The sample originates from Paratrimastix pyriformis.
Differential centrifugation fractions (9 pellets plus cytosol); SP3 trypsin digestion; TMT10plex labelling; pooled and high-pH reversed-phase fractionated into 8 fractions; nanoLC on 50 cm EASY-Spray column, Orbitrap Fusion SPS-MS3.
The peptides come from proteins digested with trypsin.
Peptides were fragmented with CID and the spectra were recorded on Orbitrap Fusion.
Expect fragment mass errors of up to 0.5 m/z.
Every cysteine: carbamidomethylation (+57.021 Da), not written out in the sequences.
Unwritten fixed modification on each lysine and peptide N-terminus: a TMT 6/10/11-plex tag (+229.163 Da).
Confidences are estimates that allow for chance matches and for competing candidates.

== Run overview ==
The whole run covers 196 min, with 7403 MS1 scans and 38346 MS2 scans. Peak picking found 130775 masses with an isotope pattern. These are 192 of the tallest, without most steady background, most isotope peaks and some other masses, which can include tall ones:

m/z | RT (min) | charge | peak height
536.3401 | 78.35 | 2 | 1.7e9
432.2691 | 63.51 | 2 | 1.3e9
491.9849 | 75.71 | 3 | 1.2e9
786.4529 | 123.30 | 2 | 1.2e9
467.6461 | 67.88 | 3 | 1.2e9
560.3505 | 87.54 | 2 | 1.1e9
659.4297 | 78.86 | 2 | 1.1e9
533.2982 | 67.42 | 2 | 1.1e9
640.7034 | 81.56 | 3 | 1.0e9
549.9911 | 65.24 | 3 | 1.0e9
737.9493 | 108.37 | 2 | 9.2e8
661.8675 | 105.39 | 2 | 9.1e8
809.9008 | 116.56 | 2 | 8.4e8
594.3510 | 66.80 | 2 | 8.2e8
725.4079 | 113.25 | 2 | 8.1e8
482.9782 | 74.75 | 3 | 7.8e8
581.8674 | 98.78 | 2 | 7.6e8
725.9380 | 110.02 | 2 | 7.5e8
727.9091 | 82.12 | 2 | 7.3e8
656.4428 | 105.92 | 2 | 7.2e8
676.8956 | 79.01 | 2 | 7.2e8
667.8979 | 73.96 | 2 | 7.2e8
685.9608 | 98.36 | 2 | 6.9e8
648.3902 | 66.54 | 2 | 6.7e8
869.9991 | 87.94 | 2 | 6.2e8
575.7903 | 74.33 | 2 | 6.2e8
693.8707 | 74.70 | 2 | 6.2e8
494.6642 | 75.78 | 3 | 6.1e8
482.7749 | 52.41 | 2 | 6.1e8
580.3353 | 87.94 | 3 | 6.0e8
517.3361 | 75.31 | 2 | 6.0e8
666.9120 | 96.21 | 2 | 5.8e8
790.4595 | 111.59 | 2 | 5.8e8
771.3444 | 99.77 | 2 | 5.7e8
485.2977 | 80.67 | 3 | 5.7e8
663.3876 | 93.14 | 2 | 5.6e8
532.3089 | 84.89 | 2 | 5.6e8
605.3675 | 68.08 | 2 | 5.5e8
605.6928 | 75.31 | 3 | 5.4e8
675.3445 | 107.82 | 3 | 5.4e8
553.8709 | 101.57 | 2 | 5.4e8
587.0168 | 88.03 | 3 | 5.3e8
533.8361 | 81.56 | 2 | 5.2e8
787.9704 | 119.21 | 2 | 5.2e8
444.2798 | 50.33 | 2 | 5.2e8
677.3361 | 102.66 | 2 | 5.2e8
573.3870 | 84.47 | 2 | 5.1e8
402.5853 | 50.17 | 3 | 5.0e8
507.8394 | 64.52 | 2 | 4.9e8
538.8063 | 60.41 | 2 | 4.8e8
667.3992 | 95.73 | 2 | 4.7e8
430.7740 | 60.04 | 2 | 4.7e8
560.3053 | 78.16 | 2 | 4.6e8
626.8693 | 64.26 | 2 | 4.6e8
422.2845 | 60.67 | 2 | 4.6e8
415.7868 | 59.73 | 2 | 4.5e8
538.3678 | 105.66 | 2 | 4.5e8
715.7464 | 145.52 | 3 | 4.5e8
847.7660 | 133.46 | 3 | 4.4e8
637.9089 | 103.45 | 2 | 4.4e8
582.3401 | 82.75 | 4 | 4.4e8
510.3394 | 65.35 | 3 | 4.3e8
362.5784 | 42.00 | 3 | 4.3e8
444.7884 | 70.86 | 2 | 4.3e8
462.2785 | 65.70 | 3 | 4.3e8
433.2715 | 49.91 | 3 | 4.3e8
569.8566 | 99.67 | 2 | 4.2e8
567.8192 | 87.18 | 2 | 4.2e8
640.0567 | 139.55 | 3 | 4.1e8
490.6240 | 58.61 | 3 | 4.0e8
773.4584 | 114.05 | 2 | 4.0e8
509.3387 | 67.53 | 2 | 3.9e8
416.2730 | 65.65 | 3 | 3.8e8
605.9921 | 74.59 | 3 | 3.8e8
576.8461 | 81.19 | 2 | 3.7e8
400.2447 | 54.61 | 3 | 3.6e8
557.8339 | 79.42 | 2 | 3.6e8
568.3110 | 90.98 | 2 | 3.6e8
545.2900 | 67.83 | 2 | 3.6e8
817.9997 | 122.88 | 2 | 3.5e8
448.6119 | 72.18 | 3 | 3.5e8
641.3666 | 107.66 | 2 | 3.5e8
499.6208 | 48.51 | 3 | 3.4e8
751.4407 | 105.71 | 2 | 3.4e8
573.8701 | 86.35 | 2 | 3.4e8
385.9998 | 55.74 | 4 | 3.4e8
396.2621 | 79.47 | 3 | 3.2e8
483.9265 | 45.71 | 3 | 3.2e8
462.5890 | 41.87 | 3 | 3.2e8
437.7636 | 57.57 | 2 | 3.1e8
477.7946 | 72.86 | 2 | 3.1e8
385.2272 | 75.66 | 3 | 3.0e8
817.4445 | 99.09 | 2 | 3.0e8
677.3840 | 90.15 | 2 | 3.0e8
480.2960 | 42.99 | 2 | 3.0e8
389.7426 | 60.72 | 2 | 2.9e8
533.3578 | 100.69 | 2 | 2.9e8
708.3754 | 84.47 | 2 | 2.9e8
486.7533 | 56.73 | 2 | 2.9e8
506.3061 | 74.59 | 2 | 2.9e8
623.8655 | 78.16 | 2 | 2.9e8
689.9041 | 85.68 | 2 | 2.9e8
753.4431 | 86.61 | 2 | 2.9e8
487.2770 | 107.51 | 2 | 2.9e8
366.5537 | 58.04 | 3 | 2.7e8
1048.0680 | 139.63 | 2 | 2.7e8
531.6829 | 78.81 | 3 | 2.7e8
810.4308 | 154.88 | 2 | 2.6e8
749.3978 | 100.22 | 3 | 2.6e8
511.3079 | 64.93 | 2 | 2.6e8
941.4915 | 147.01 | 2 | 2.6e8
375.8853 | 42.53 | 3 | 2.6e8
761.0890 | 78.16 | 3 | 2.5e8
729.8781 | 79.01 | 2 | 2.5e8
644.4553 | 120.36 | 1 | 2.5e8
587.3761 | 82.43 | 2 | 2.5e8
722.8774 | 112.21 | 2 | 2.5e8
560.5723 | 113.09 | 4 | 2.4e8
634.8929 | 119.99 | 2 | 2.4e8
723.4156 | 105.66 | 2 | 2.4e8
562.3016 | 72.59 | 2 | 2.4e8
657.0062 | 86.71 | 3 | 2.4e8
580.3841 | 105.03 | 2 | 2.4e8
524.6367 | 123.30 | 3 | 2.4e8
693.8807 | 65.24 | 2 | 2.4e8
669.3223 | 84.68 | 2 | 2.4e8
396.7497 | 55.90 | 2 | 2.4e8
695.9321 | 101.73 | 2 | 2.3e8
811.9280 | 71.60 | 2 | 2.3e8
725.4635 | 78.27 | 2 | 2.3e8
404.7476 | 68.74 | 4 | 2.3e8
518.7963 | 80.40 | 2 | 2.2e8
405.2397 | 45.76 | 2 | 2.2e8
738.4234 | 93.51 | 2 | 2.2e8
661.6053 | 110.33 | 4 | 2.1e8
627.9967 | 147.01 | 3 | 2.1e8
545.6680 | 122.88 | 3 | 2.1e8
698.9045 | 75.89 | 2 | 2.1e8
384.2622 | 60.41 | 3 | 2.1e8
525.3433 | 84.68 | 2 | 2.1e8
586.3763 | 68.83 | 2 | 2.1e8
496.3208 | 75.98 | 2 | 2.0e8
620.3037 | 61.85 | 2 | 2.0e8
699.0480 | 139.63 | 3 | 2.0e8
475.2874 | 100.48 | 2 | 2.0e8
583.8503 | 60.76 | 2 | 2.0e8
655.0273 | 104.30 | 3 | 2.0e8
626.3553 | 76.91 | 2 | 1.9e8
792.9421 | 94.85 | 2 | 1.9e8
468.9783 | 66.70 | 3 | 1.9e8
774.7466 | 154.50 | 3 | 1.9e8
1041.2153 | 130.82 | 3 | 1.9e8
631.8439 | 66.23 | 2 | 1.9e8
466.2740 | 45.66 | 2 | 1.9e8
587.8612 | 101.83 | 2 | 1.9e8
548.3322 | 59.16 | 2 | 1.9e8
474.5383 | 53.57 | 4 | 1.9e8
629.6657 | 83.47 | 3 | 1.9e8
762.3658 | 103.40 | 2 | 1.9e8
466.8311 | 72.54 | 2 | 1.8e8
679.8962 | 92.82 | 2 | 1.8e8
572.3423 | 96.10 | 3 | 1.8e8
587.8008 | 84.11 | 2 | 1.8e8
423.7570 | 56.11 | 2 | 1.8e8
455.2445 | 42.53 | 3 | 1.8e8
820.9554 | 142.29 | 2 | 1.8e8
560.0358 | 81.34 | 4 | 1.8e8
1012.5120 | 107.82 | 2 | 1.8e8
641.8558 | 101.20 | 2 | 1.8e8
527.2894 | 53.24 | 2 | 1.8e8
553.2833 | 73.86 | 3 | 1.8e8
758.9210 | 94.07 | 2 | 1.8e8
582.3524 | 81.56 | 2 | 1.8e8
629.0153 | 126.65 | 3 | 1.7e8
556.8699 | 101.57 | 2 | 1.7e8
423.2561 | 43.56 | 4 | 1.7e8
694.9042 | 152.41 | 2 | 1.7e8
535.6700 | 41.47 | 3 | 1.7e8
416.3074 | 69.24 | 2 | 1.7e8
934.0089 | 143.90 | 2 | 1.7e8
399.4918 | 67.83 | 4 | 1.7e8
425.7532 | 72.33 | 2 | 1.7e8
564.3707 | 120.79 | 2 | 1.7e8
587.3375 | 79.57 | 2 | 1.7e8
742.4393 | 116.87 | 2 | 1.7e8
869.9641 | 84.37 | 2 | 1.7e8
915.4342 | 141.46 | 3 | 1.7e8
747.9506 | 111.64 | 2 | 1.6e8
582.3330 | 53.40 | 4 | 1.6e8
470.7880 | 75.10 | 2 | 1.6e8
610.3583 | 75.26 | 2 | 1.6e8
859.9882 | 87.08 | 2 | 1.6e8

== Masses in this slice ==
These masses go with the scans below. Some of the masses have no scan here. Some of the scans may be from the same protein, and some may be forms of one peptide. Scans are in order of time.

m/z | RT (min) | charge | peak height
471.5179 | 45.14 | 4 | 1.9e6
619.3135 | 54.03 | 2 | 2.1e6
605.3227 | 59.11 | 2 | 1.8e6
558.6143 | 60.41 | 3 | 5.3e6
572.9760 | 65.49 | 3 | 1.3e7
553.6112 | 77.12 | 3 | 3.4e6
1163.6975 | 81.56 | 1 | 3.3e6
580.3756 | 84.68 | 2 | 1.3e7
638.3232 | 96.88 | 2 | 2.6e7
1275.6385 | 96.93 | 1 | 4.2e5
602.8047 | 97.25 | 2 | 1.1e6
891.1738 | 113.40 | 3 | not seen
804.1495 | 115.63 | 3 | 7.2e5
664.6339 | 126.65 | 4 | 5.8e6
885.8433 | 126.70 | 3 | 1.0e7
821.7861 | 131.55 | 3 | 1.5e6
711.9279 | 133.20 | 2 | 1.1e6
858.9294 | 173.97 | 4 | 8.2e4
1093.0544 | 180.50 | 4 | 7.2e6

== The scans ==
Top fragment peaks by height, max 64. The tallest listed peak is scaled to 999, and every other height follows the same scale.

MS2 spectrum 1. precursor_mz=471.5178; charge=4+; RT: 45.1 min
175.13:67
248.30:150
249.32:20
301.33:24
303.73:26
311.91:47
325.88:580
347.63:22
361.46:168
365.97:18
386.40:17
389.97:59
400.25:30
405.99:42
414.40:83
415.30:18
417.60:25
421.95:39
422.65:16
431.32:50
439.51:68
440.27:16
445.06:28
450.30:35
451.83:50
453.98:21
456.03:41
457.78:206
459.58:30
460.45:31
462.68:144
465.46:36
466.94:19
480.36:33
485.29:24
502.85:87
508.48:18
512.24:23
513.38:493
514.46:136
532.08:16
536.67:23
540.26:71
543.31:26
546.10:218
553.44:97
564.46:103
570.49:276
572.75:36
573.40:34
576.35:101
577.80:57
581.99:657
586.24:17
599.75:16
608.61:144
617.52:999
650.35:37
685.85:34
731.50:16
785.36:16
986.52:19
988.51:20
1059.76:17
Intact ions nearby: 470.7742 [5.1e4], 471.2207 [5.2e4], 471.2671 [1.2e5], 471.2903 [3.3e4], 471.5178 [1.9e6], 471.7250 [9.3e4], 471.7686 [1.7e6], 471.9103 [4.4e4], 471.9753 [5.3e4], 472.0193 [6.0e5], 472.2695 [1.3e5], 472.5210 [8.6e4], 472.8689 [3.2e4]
Plausible peptides: unassigned

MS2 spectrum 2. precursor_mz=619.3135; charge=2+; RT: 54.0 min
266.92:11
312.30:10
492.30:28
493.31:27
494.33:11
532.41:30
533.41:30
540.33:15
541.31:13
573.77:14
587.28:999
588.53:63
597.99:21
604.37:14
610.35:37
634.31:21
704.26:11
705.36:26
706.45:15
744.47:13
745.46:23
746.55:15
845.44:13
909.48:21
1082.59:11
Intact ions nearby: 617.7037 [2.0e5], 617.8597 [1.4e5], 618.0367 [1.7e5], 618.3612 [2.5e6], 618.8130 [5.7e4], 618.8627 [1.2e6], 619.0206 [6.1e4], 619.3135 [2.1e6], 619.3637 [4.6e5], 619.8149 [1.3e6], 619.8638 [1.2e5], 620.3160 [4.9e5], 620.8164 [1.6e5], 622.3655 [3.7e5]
Plausible peptides: none found

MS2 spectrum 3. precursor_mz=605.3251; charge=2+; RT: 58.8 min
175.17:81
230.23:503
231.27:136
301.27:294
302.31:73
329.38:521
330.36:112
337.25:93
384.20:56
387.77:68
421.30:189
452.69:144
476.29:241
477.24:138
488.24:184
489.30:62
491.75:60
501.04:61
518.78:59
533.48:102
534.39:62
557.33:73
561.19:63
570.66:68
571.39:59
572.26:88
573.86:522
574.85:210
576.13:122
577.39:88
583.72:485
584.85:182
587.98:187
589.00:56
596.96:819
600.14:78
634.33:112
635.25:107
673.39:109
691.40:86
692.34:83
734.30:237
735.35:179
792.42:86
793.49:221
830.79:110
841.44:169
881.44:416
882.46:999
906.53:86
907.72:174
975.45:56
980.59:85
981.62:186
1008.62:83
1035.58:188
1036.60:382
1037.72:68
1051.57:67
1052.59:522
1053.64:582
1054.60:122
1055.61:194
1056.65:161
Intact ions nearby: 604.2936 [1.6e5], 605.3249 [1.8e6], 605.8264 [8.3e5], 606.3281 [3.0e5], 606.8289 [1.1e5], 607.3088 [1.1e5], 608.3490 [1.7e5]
Plausible peptides:
  VFGTGTNER | almost certain
Protein: IPT/TIG domain protein (PAPYR_8378, A0ABQ8UD88)
Assigned peaks:
ion	m/z
y1	175.17
a1	301.27
b1	329.38
b2	476.29
b3	533.48
b4	634.33
b5-H2O	673.39
b5	691.40
y7	734.30
b6	792.42
y8	881.44
b7	906.53
b8	1035.58

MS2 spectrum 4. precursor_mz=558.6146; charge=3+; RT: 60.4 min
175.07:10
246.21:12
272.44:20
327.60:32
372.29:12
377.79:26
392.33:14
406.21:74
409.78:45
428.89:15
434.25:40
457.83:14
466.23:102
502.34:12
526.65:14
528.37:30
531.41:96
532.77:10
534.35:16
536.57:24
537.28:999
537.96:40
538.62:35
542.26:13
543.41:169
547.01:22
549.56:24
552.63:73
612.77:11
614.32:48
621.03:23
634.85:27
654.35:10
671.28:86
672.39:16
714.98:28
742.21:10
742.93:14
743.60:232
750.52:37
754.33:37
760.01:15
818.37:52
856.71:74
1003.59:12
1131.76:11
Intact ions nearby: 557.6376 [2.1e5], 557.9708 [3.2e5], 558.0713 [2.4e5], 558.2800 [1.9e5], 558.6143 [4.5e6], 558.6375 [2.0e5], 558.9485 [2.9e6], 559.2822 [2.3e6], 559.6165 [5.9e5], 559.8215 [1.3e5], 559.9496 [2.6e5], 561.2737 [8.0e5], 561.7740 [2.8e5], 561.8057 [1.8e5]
Plausible peptides:
  ALEAEIM[Oxidation]QHCAR | almost certain
Protein: Acetyl-CoA synthetase (PAPYR_1269, A0ABQ8UX06)
Assigned peaks:
ion	m/z
y3	406.21
y6²⁺	409.78
y7²⁺	466.23
b3 or y4	543.41
b4	614.32
b9²⁺	634.85
y5	671.28
y5 iso1	672.39
b10²⁺	714.98
b5	743.60
b11²⁺	750.52
y6	818.37
b6	856.71
b7	1003.59

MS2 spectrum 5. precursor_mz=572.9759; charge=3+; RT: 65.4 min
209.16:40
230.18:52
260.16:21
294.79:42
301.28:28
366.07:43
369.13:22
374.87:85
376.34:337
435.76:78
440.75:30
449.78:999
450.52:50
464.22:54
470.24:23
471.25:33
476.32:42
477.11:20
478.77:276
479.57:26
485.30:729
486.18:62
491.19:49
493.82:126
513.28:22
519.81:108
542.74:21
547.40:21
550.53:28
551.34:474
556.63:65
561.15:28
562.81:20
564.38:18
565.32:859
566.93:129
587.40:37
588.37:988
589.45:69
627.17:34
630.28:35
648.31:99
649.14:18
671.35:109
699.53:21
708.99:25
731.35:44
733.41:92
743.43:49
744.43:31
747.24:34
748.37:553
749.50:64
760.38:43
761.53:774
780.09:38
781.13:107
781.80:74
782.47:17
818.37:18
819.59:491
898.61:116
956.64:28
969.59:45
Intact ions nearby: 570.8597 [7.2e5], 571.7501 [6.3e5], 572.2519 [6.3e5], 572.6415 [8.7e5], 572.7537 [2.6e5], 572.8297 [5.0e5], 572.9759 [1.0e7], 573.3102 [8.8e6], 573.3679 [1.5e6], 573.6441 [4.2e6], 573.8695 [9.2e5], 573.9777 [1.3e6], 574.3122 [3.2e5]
Plausible peptides:
  AYPSIHACPDK | almost certain
Protein: Acetyl-CoA synthetase (PAPYR_1269, A0ABQ8UX06)
Assigned peaks:
ion	m/z
b1	301.28
y4²⁺	374.87
y1	376.34
b6²⁺	449.78
b2	464.22
y6²⁺	478.77
b7²⁺	485.30
b8²⁺	565.32
p-H2O³⁺	566.93
y3	588.37
y3 iso1	589.45
b4	648.31
b4 iso1	649.14
b10²⁺	671.35
y10²⁺	708.99
y4	748.37
y4 iso1	749.50
b5	761.53
y5	819.59
b6	898.61
y6	956.64
b7	969.59

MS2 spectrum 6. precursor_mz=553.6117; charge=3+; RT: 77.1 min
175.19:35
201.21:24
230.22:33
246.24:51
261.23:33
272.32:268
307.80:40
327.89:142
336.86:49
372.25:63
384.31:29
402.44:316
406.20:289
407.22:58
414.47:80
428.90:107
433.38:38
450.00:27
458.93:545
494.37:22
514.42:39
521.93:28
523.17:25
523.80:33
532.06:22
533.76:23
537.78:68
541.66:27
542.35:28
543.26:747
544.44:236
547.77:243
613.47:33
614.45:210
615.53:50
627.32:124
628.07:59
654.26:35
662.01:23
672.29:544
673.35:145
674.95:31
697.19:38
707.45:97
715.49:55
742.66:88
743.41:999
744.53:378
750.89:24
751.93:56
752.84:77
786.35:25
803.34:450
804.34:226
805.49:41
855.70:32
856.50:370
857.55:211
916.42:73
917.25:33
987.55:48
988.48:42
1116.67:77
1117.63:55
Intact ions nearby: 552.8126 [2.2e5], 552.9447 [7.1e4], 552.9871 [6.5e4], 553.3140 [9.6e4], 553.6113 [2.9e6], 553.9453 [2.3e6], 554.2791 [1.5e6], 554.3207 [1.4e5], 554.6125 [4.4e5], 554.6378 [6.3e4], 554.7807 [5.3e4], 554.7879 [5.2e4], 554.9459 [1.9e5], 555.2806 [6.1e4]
Compared with scan 4, this peptide measures about 15.01 Da lighter. Shared peaks include scan 4's b5, b6 and y3. Moved by the same mass, divided by the ion's charge: scan 4's b9²⁺ to 627.32, b10²⁺ to 707.45, b11²⁺ to 742.66, y6 to 803.34, y6²⁺ to 402.44.
Plausible peptides:
  ALEAEIMQ[Deamidated]HCAR | highly likely
Protein: Acetyl-CoA synthetase (PAPYR_1269, A0ABQ8UX06)
Assigned peaks:
ion	m/z
y1	175.19
y2	246.24
y4²⁺ or b3²⁺	272.32
y6²⁺	402.44
y3	406.20
y3 iso1	407.22
b6²⁺	428.90
y7²⁺	458.93
b7²⁺	494.37
y4	543.26
y4 iso1	544.44
p-H2O³⁺	547.77
b4 or y10-H2O²⁺	614.45
b9²⁺	627.32
y5-H2O	654.26
y5	672.29
y5 iso1	673.35
b10²⁺	707.45
b11²⁺	742.66
b5	743.41
b5 iso1	744.53
y6-NH3	786.35
y6	803.34
y6 iso1	804.34
b6	856.50
b6 iso1	857.55
y7	916.42
y7 iso1	917.25
b7	987.55
b8	1116.67
b8 iso1	1117.63

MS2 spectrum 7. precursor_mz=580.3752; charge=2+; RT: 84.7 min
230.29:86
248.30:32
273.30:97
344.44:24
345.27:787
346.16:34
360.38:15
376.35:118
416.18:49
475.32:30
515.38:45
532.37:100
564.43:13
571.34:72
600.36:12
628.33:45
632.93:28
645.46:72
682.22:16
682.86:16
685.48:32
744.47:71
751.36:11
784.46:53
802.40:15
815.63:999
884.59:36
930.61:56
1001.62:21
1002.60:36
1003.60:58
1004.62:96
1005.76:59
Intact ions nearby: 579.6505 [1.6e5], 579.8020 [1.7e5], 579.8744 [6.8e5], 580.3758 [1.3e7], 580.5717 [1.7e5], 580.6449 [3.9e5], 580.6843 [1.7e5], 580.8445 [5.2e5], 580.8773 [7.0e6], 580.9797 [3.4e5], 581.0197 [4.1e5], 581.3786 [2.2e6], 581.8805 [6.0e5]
Plausible peptides:
  N[Deamidated]AVLGVK | almost certain
Protein: Acetyl-CoA synthetase (PAPYR_1269, A0ABQ8UX06)
Assigned peaks:
ion	m/z
b1	345.27
y1	376.35
b2	416.18
y2	475.32
y3	532.37
p-H2O²⁺	571.34
y4	645.46
b5	685.48
y5	744.47
b6	784.46
y6	815.63

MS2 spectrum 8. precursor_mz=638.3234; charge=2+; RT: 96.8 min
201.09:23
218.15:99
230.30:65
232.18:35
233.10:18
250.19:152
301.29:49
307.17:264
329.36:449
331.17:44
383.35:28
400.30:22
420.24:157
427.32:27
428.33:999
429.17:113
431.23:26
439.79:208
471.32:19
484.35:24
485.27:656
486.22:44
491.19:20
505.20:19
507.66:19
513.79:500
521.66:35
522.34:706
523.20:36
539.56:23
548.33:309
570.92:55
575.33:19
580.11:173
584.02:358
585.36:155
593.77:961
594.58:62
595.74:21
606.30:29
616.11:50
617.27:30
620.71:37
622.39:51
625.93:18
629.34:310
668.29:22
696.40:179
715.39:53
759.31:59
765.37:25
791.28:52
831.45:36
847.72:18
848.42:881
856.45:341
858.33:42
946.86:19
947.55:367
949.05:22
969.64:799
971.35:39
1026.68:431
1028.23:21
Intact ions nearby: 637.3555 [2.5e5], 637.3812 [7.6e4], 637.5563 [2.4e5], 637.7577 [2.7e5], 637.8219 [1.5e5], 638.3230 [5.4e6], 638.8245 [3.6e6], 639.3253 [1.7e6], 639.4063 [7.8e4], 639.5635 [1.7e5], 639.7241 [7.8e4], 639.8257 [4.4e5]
Plausible peptides:
  VVGPNCLGCA | almost certain
Protein: Acetyl-CoA synthetase (PAPYR_1269, A0ABQ8UX06)
Assigned peaks:
ion	m/z
y2-H2O	232.18
y2	250.19
a1	301.29
y3	307.17
b1	329.36
a2	400.30
y4	420.24
b2	428.33
b2 iso1	429.17
b3	485.27
b3 iso1	486.22
y5	580.11
p-H2O²⁺	629.34
b5	696.40
y7	791.28
y8-NH3	831.45
y8	848.42
b6	856.45
y9	947.55
b7	969.64
b8	1026.68

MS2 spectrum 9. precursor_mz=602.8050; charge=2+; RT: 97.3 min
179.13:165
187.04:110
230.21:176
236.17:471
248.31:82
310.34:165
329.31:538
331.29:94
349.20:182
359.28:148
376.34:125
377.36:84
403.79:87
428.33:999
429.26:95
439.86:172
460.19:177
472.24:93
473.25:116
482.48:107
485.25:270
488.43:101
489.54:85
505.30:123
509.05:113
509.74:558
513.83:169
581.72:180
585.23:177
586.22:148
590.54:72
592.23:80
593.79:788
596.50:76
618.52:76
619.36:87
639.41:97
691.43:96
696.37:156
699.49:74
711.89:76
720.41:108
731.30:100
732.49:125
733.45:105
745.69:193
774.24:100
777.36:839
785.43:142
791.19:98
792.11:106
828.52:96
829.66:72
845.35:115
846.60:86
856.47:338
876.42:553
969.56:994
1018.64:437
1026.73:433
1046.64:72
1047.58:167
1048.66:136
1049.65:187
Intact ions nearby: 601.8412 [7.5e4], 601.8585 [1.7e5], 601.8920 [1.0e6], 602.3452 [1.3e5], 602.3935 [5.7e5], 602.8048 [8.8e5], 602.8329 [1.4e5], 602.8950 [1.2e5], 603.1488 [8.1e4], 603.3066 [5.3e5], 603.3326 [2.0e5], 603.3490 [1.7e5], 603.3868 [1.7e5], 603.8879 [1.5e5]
Compared with scan 8, the neutral mass is about 71.04 Da lighter. The peaks in common include scan 8's b1, b2, b3, b5, b6, b7 and b8. Moved by the same mass: scan 8's y2 to 179.13 (y1 here), y3 to 236.17 (y2 here), y4 to 349.20 (y3 here), y7 to 720.41 (y6 here), y8 to 777.36 (y7 here).
Plausible peptides:
  VVGPNCLGC | almost certain
Protein: Acetyl-CoA synthetase (PAPYR_1269, A0ABQ8UX06)
Assigned peaks:
ion	m/z
y1	179.13
y2	236.17
b1	329.31
y3-H2O	331.29
y3	349.20
b2	428.33
b2 iso1	429.26
b3	485.25
p-H2O²⁺	593.79
b5	696.37
y6	720.41
y7	777.36
a6	828.52
b6	856.47
y8	876.42
b7	969.56
b8	1026.73

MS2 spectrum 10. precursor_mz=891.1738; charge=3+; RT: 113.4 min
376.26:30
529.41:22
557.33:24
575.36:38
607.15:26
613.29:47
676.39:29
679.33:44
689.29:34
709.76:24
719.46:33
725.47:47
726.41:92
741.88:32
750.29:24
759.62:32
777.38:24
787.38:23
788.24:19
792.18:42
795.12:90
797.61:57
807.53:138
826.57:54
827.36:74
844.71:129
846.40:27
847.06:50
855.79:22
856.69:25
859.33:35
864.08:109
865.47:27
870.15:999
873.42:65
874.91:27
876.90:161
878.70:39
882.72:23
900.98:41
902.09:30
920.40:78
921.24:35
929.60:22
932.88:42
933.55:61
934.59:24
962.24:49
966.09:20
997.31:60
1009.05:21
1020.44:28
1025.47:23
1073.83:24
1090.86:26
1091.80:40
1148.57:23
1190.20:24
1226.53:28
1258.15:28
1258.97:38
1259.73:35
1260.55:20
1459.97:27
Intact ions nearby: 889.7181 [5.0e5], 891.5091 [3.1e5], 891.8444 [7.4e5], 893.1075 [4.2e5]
Plausible peptides:
  M[Oxidation]NAFFKPATVAVIGASESK | almost certain
Protein: Acetyl-CoA synthetase (PAPYR_1269, A0ABQ8UX06)
Assigned peaks:
ion	m/z
y1	376.26
y4	679.33
b9²⁺	741.88
y5	750.29
y6	807.53
b12²⁺	876.90
y7	920.40
y7 iso1	921.24

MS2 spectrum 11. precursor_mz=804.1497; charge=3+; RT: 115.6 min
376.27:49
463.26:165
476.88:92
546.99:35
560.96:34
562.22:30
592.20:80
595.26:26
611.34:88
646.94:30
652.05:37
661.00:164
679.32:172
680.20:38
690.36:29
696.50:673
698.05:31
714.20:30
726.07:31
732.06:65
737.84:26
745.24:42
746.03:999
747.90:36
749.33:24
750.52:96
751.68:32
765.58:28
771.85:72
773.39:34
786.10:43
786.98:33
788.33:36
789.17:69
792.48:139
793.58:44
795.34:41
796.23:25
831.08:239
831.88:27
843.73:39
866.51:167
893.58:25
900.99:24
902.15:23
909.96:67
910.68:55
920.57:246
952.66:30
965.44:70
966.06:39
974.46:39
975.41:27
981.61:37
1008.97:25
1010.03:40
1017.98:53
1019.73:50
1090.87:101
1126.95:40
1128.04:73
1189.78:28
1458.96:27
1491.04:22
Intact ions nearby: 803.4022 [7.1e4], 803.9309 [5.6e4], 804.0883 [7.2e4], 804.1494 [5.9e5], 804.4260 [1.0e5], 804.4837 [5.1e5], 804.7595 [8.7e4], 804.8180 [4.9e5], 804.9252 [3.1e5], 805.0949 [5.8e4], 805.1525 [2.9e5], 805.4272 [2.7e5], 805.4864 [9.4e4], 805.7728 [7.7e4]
Relative to scan 10, the neutral mass is about 261.07 Da lighter. The peaks in common include scan 10's y1, y4, y5 and y7. Shifted by that mass, divided by the ion's charge: that scan's b9²⁺ to 611.34 (b7²⁺ here), b12²⁺ to 746.03 (b10²⁺ here).
Plausible peptides:
  AFFKPATVAVIGASESK | almost certain
Protein: Acetyl-CoA synthetase (PAPYR_1269, A0ABQ8UX06)
Assigned peaks:
ion	m/z
y1	376.27
y2	463.26
b4²⁺	476.88
y3	592.20
b7²⁺	611.34
b8²⁺	661.00
y4	679.32
y4 iso1	680.20
b9²⁺	696.50
b10²⁺	746.03
y5	750.52
y5 iso1	751.68
b12²⁺	831.08
b13²⁺	866.51
y7	920.57
b4	952.66
y8	1019.73
y9	1090.87
y10	1189.78
y13	1458.96
b10	1491.04

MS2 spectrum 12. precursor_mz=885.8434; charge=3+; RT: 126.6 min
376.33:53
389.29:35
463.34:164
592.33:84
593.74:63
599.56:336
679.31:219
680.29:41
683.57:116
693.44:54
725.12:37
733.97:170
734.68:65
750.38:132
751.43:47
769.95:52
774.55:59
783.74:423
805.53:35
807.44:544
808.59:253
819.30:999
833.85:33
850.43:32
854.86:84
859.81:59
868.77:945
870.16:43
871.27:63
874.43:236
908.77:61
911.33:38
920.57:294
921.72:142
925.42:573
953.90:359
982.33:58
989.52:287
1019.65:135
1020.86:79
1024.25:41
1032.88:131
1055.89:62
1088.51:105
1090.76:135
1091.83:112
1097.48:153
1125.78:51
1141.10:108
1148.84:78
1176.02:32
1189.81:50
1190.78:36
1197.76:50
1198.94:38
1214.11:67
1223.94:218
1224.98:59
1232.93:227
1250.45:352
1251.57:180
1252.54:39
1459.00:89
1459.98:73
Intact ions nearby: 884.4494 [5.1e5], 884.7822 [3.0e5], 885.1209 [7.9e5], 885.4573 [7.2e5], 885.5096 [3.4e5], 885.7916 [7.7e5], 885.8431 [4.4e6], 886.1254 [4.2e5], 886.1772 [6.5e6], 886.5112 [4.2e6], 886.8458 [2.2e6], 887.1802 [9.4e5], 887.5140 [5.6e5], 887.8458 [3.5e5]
Compared with scan 10, the neutral mass is about 15.99 Da lighter. Shared peaks include scan 10's y1, y4, y5, y6 and y7. Moved by the same mass, divided by the ion's charge: scan 10's b9²⁺ to 733.97, b12²⁺ to 868.77.
Plausible peptides:
  MNAFFKPATVAVIGASESK | almost certain
Protein: Acetyl-CoA synthetase (PAPYR_1269, A0ABQ8UX06)
Assigned peaks:
ion	m/z
y1	376.33
y2	463.34
y3	592.33
b6²⁺	599.56
y4	679.31
y4 iso1	680.29
b8²⁺	683.57
b4	693.44
b9-H2O²⁺	725.12
b9²⁺	733.97
y5	750.38
y5 iso1	751.43
b10-H2O²⁺	774.55
b10²⁺	783.74
y6	807.44
y6 iso1	808.59
b11²⁺	819.30
b12²⁺	868.77
y14²⁺	908.77
y7	920.57
y7 iso1	921.72
b13²⁺	925.42
b14²⁺	953.90
y15²⁺	982.33
b15²⁺	989.52
y8	1019.65
b16²⁺	1032.88
y16²⁺	1055.89
y9	1090.76
y9 iso1	1091.83
b17²⁺	1097.48
b18²⁺	1141.10
y10	1189.81
y10 iso1	1190.78
b6	1197.76
b6 iso1	1198.94
y13	1459.00
y13 iso1	1459.98

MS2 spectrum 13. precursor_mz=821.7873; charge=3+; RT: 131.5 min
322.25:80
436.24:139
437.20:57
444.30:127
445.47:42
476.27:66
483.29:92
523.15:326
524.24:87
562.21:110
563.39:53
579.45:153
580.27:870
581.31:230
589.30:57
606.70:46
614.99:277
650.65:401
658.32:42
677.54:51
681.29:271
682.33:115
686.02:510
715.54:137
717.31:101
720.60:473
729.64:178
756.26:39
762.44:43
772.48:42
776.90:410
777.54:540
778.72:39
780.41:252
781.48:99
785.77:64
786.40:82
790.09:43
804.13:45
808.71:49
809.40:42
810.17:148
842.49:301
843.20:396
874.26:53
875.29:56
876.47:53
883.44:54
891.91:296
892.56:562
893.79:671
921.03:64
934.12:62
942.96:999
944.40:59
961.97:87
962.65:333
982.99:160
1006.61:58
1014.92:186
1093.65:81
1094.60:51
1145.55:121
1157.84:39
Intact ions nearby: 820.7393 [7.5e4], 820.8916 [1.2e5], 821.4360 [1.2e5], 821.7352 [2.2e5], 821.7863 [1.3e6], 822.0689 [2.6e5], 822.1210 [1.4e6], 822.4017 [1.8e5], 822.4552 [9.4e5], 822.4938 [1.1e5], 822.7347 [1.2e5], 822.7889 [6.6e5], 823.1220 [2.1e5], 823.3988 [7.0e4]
Plausible peptides:
  LTPSSSNQLAAASIIVTGSNFR | almost certain
Protein: IPT/TIG domain protein (PAPYR_8378, A0ABQ8UD88)
Assigned peaks:
ion	m/z
y2	322.25
y3	436.24
y3 iso1	437.20
b2	444.30
b2 iso1	445.47
y4	523.15
y4 iso1	524.24
y5-H2O	562.21
y5-H2O iso1	563.39
b9²⁺	579.45
y5	580.27
y5 iso1	581.31
b10²⁺	614.99
b11²⁺	650.65
y6	681.29
y6 iso1	682.33
b12²⁺	686.02
b5	715.54
b13-H2O²⁺	720.60
b13²⁺	729.64
y7-H2O	762.44
b14-H2O²⁺	776.90
y7	780.41
y7 iso1	781.48
b14²⁺	786.40
b15²⁺	842.49
b16²⁺	891.91
b17²⁺	942.96
y19²⁺	961.97
y9	1006.61
b19²⁺	1014.92
y10	1093.65
y10 iso1	1094.60
b21²⁺	1145.55

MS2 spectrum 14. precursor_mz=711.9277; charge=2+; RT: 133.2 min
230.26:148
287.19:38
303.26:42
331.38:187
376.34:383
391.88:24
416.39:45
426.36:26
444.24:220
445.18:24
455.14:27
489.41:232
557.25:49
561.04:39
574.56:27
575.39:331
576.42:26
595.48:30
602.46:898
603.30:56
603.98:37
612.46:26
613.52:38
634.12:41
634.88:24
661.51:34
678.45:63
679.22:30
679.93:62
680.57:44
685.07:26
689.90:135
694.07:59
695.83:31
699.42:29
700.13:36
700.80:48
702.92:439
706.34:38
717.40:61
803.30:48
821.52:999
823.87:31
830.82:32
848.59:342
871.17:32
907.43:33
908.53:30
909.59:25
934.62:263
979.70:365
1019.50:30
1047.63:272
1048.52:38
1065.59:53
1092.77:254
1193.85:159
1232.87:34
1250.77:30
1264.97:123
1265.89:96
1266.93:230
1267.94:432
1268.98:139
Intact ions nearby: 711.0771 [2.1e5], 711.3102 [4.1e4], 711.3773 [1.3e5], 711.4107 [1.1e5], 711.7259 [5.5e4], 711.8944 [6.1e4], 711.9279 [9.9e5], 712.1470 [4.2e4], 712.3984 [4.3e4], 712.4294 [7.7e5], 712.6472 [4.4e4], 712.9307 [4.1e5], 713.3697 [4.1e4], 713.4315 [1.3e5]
Plausible peptides:
  TLMMN[Deamidated]LLK | almost certain
Protein: Acetyl-CoA synthetase (PAPYR_1269, A0ABQ8UX06)
Assigned peaks:
ion	m/z
a1	303.26
b1	331.38
y1	376.34
a2	416.39
b2-H2O	426.36
b2	444.24
b2 iso1	445.18
y2	489.41
b3	575.39
b3 iso1	576.42
y3	602.46
y3 iso1	603.30
a4	678.45
p-H2O²⁺	702.92
b4	706.34
b5	821.52
y5	848.59
b6	934.62
y6	979.70
b7	1047.63
b7 iso1	1048.52
y7	1092.77

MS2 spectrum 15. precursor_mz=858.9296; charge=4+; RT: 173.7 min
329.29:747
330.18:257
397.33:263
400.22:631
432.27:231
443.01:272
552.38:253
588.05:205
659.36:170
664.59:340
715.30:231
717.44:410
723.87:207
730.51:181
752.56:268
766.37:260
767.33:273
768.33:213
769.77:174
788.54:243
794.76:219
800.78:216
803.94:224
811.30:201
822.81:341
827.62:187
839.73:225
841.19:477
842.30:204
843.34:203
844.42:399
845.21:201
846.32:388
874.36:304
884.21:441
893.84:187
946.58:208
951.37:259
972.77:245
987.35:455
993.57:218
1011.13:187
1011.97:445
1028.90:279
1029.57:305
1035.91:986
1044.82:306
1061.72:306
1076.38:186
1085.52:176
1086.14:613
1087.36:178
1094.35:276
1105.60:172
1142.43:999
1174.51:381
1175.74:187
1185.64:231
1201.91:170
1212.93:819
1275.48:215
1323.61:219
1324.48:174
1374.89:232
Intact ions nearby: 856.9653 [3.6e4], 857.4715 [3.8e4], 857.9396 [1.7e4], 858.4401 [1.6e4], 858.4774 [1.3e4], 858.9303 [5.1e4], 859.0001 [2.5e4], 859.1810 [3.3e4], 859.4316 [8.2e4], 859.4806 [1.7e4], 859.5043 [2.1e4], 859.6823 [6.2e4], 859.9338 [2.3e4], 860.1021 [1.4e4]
Plausible peptides:
  AVPQCVSDCVDAGVQGAIILSAGFAEMGAPGR | highly likely
Protein: Acetyl-CoA synthetase (PAPYR_1269, A0ABQ8UX06)
Assigned peaks:
ion	m/z
y3	329.29
y4 or b2	400.22
y6	588.05
y7	717.44
b5-H2O	767.33
y8	788.54
y20²⁺	951.37
b17²⁺	972.77
y21²⁺	987.35
b18²⁺	1028.90
y22²⁺	1044.82
y23²⁺	1094.35
b20²⁺	1142.43
y24²⁺	1174.51
b21²⁺	1185.64
y26²⁺	1275.48
b24²⁺	1323.61

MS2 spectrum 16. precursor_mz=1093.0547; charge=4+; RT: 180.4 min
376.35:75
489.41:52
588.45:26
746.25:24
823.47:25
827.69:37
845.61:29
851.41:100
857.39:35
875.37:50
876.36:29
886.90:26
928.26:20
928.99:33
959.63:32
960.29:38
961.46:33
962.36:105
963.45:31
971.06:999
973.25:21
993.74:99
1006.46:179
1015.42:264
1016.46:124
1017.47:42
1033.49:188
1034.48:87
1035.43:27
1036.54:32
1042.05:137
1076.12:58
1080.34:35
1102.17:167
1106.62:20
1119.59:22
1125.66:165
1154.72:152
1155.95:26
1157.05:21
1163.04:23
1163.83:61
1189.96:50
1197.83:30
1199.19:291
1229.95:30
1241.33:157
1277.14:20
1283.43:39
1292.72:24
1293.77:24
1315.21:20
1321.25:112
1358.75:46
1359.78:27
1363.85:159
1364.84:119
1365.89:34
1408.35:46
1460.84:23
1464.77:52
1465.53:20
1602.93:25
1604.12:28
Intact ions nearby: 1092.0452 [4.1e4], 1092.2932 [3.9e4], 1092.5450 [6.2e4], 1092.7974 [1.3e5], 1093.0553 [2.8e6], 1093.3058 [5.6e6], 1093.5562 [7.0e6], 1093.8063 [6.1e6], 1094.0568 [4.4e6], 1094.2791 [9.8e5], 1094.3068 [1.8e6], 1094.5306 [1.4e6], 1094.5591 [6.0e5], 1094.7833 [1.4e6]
Plausible peptides: not identified

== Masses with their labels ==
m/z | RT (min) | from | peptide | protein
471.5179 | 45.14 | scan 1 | unlabelled | -
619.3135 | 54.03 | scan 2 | unlabelled | -
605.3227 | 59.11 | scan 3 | VFGTGTNER | IPT/TIG domain protein (A0ABQ8UD88)
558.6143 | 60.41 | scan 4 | ALEAEIM[Oxidation]QHCAR | Acetyl-CoA synthetase (A0ABQ8UX06)
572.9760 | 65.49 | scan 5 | AYPSIHACPDK | Acetyl-CoA synthetase (A0ABQ8UX06)
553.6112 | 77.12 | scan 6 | ALEAEIMQ[Deamidated]HCAR | Acetyl-CoA synthetase (A0ABQ8UX06)
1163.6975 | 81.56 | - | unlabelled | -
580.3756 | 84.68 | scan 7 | N[Deamidated]AVLGVK | Acetyl-CoA synthetase (A0ABQ8UX06)
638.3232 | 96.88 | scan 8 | VVGPNCLGCA | Acetyl-CoA synthetase (A0ABQ8UX06)
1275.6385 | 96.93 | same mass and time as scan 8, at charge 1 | VVGPNCLGCA | Acetyl-CoA synthetase (A0ABQ8UX06)
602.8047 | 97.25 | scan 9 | VVGPNCLGC | Acetyl-CoA synthetase (A0ABQ8UX06)
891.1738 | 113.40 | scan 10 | M[Oxidation]NAFFKPATVAVIGASESK | Acetyl-CoA synthetase (A0ABQ8UX06)
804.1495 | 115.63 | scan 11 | AFFKPATVAVIGASESK | Acetyl-CoA synthetase (A0ABQ8UX06)
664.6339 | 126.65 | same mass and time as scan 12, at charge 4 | MNAFFKPATVAVIGASESK | Acetyl-CoA synthetase (A0ABQ8UX06)
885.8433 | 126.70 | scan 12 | MNAFFKPATVAVIGASESK | Acetyl-CoA synthetase (A0ABQ8UX06)
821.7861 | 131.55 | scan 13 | LTPSSSNQLAAASIIVTGSNFR | IPT/TIG domain protein (A0ABQ8UD88)
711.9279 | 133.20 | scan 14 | TLMMN[Deamidated]LLK | Acetyl-CoA synthetase (A0ABQ8UX06)
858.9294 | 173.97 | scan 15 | AVPQCVSDCVDAGVQGAIILSAGFAEMGAPGR | Acetyl-CoA synthetase (A0ABQ8UX06)
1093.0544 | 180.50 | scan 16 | unlabelled | -

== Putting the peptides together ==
- Scans 3 and 13: 2 peptides of IPT/TIG domain protein (PAPYR_8378, A0ABQ8UD88). These scans cover residues 39-47 and 1287-1308 of its 1624 residues.
- Scans 4, 5, 6, 7, 8, 9, 10, 11, 12, 14 and 15: 9 peptides of Acetyl-CoA synthetase (PAPYR_1269, A0ABQ8UX06). These scans cover residues 138-156, 161-168, 183-200, 212-255 and 260-269 of its 862 residues.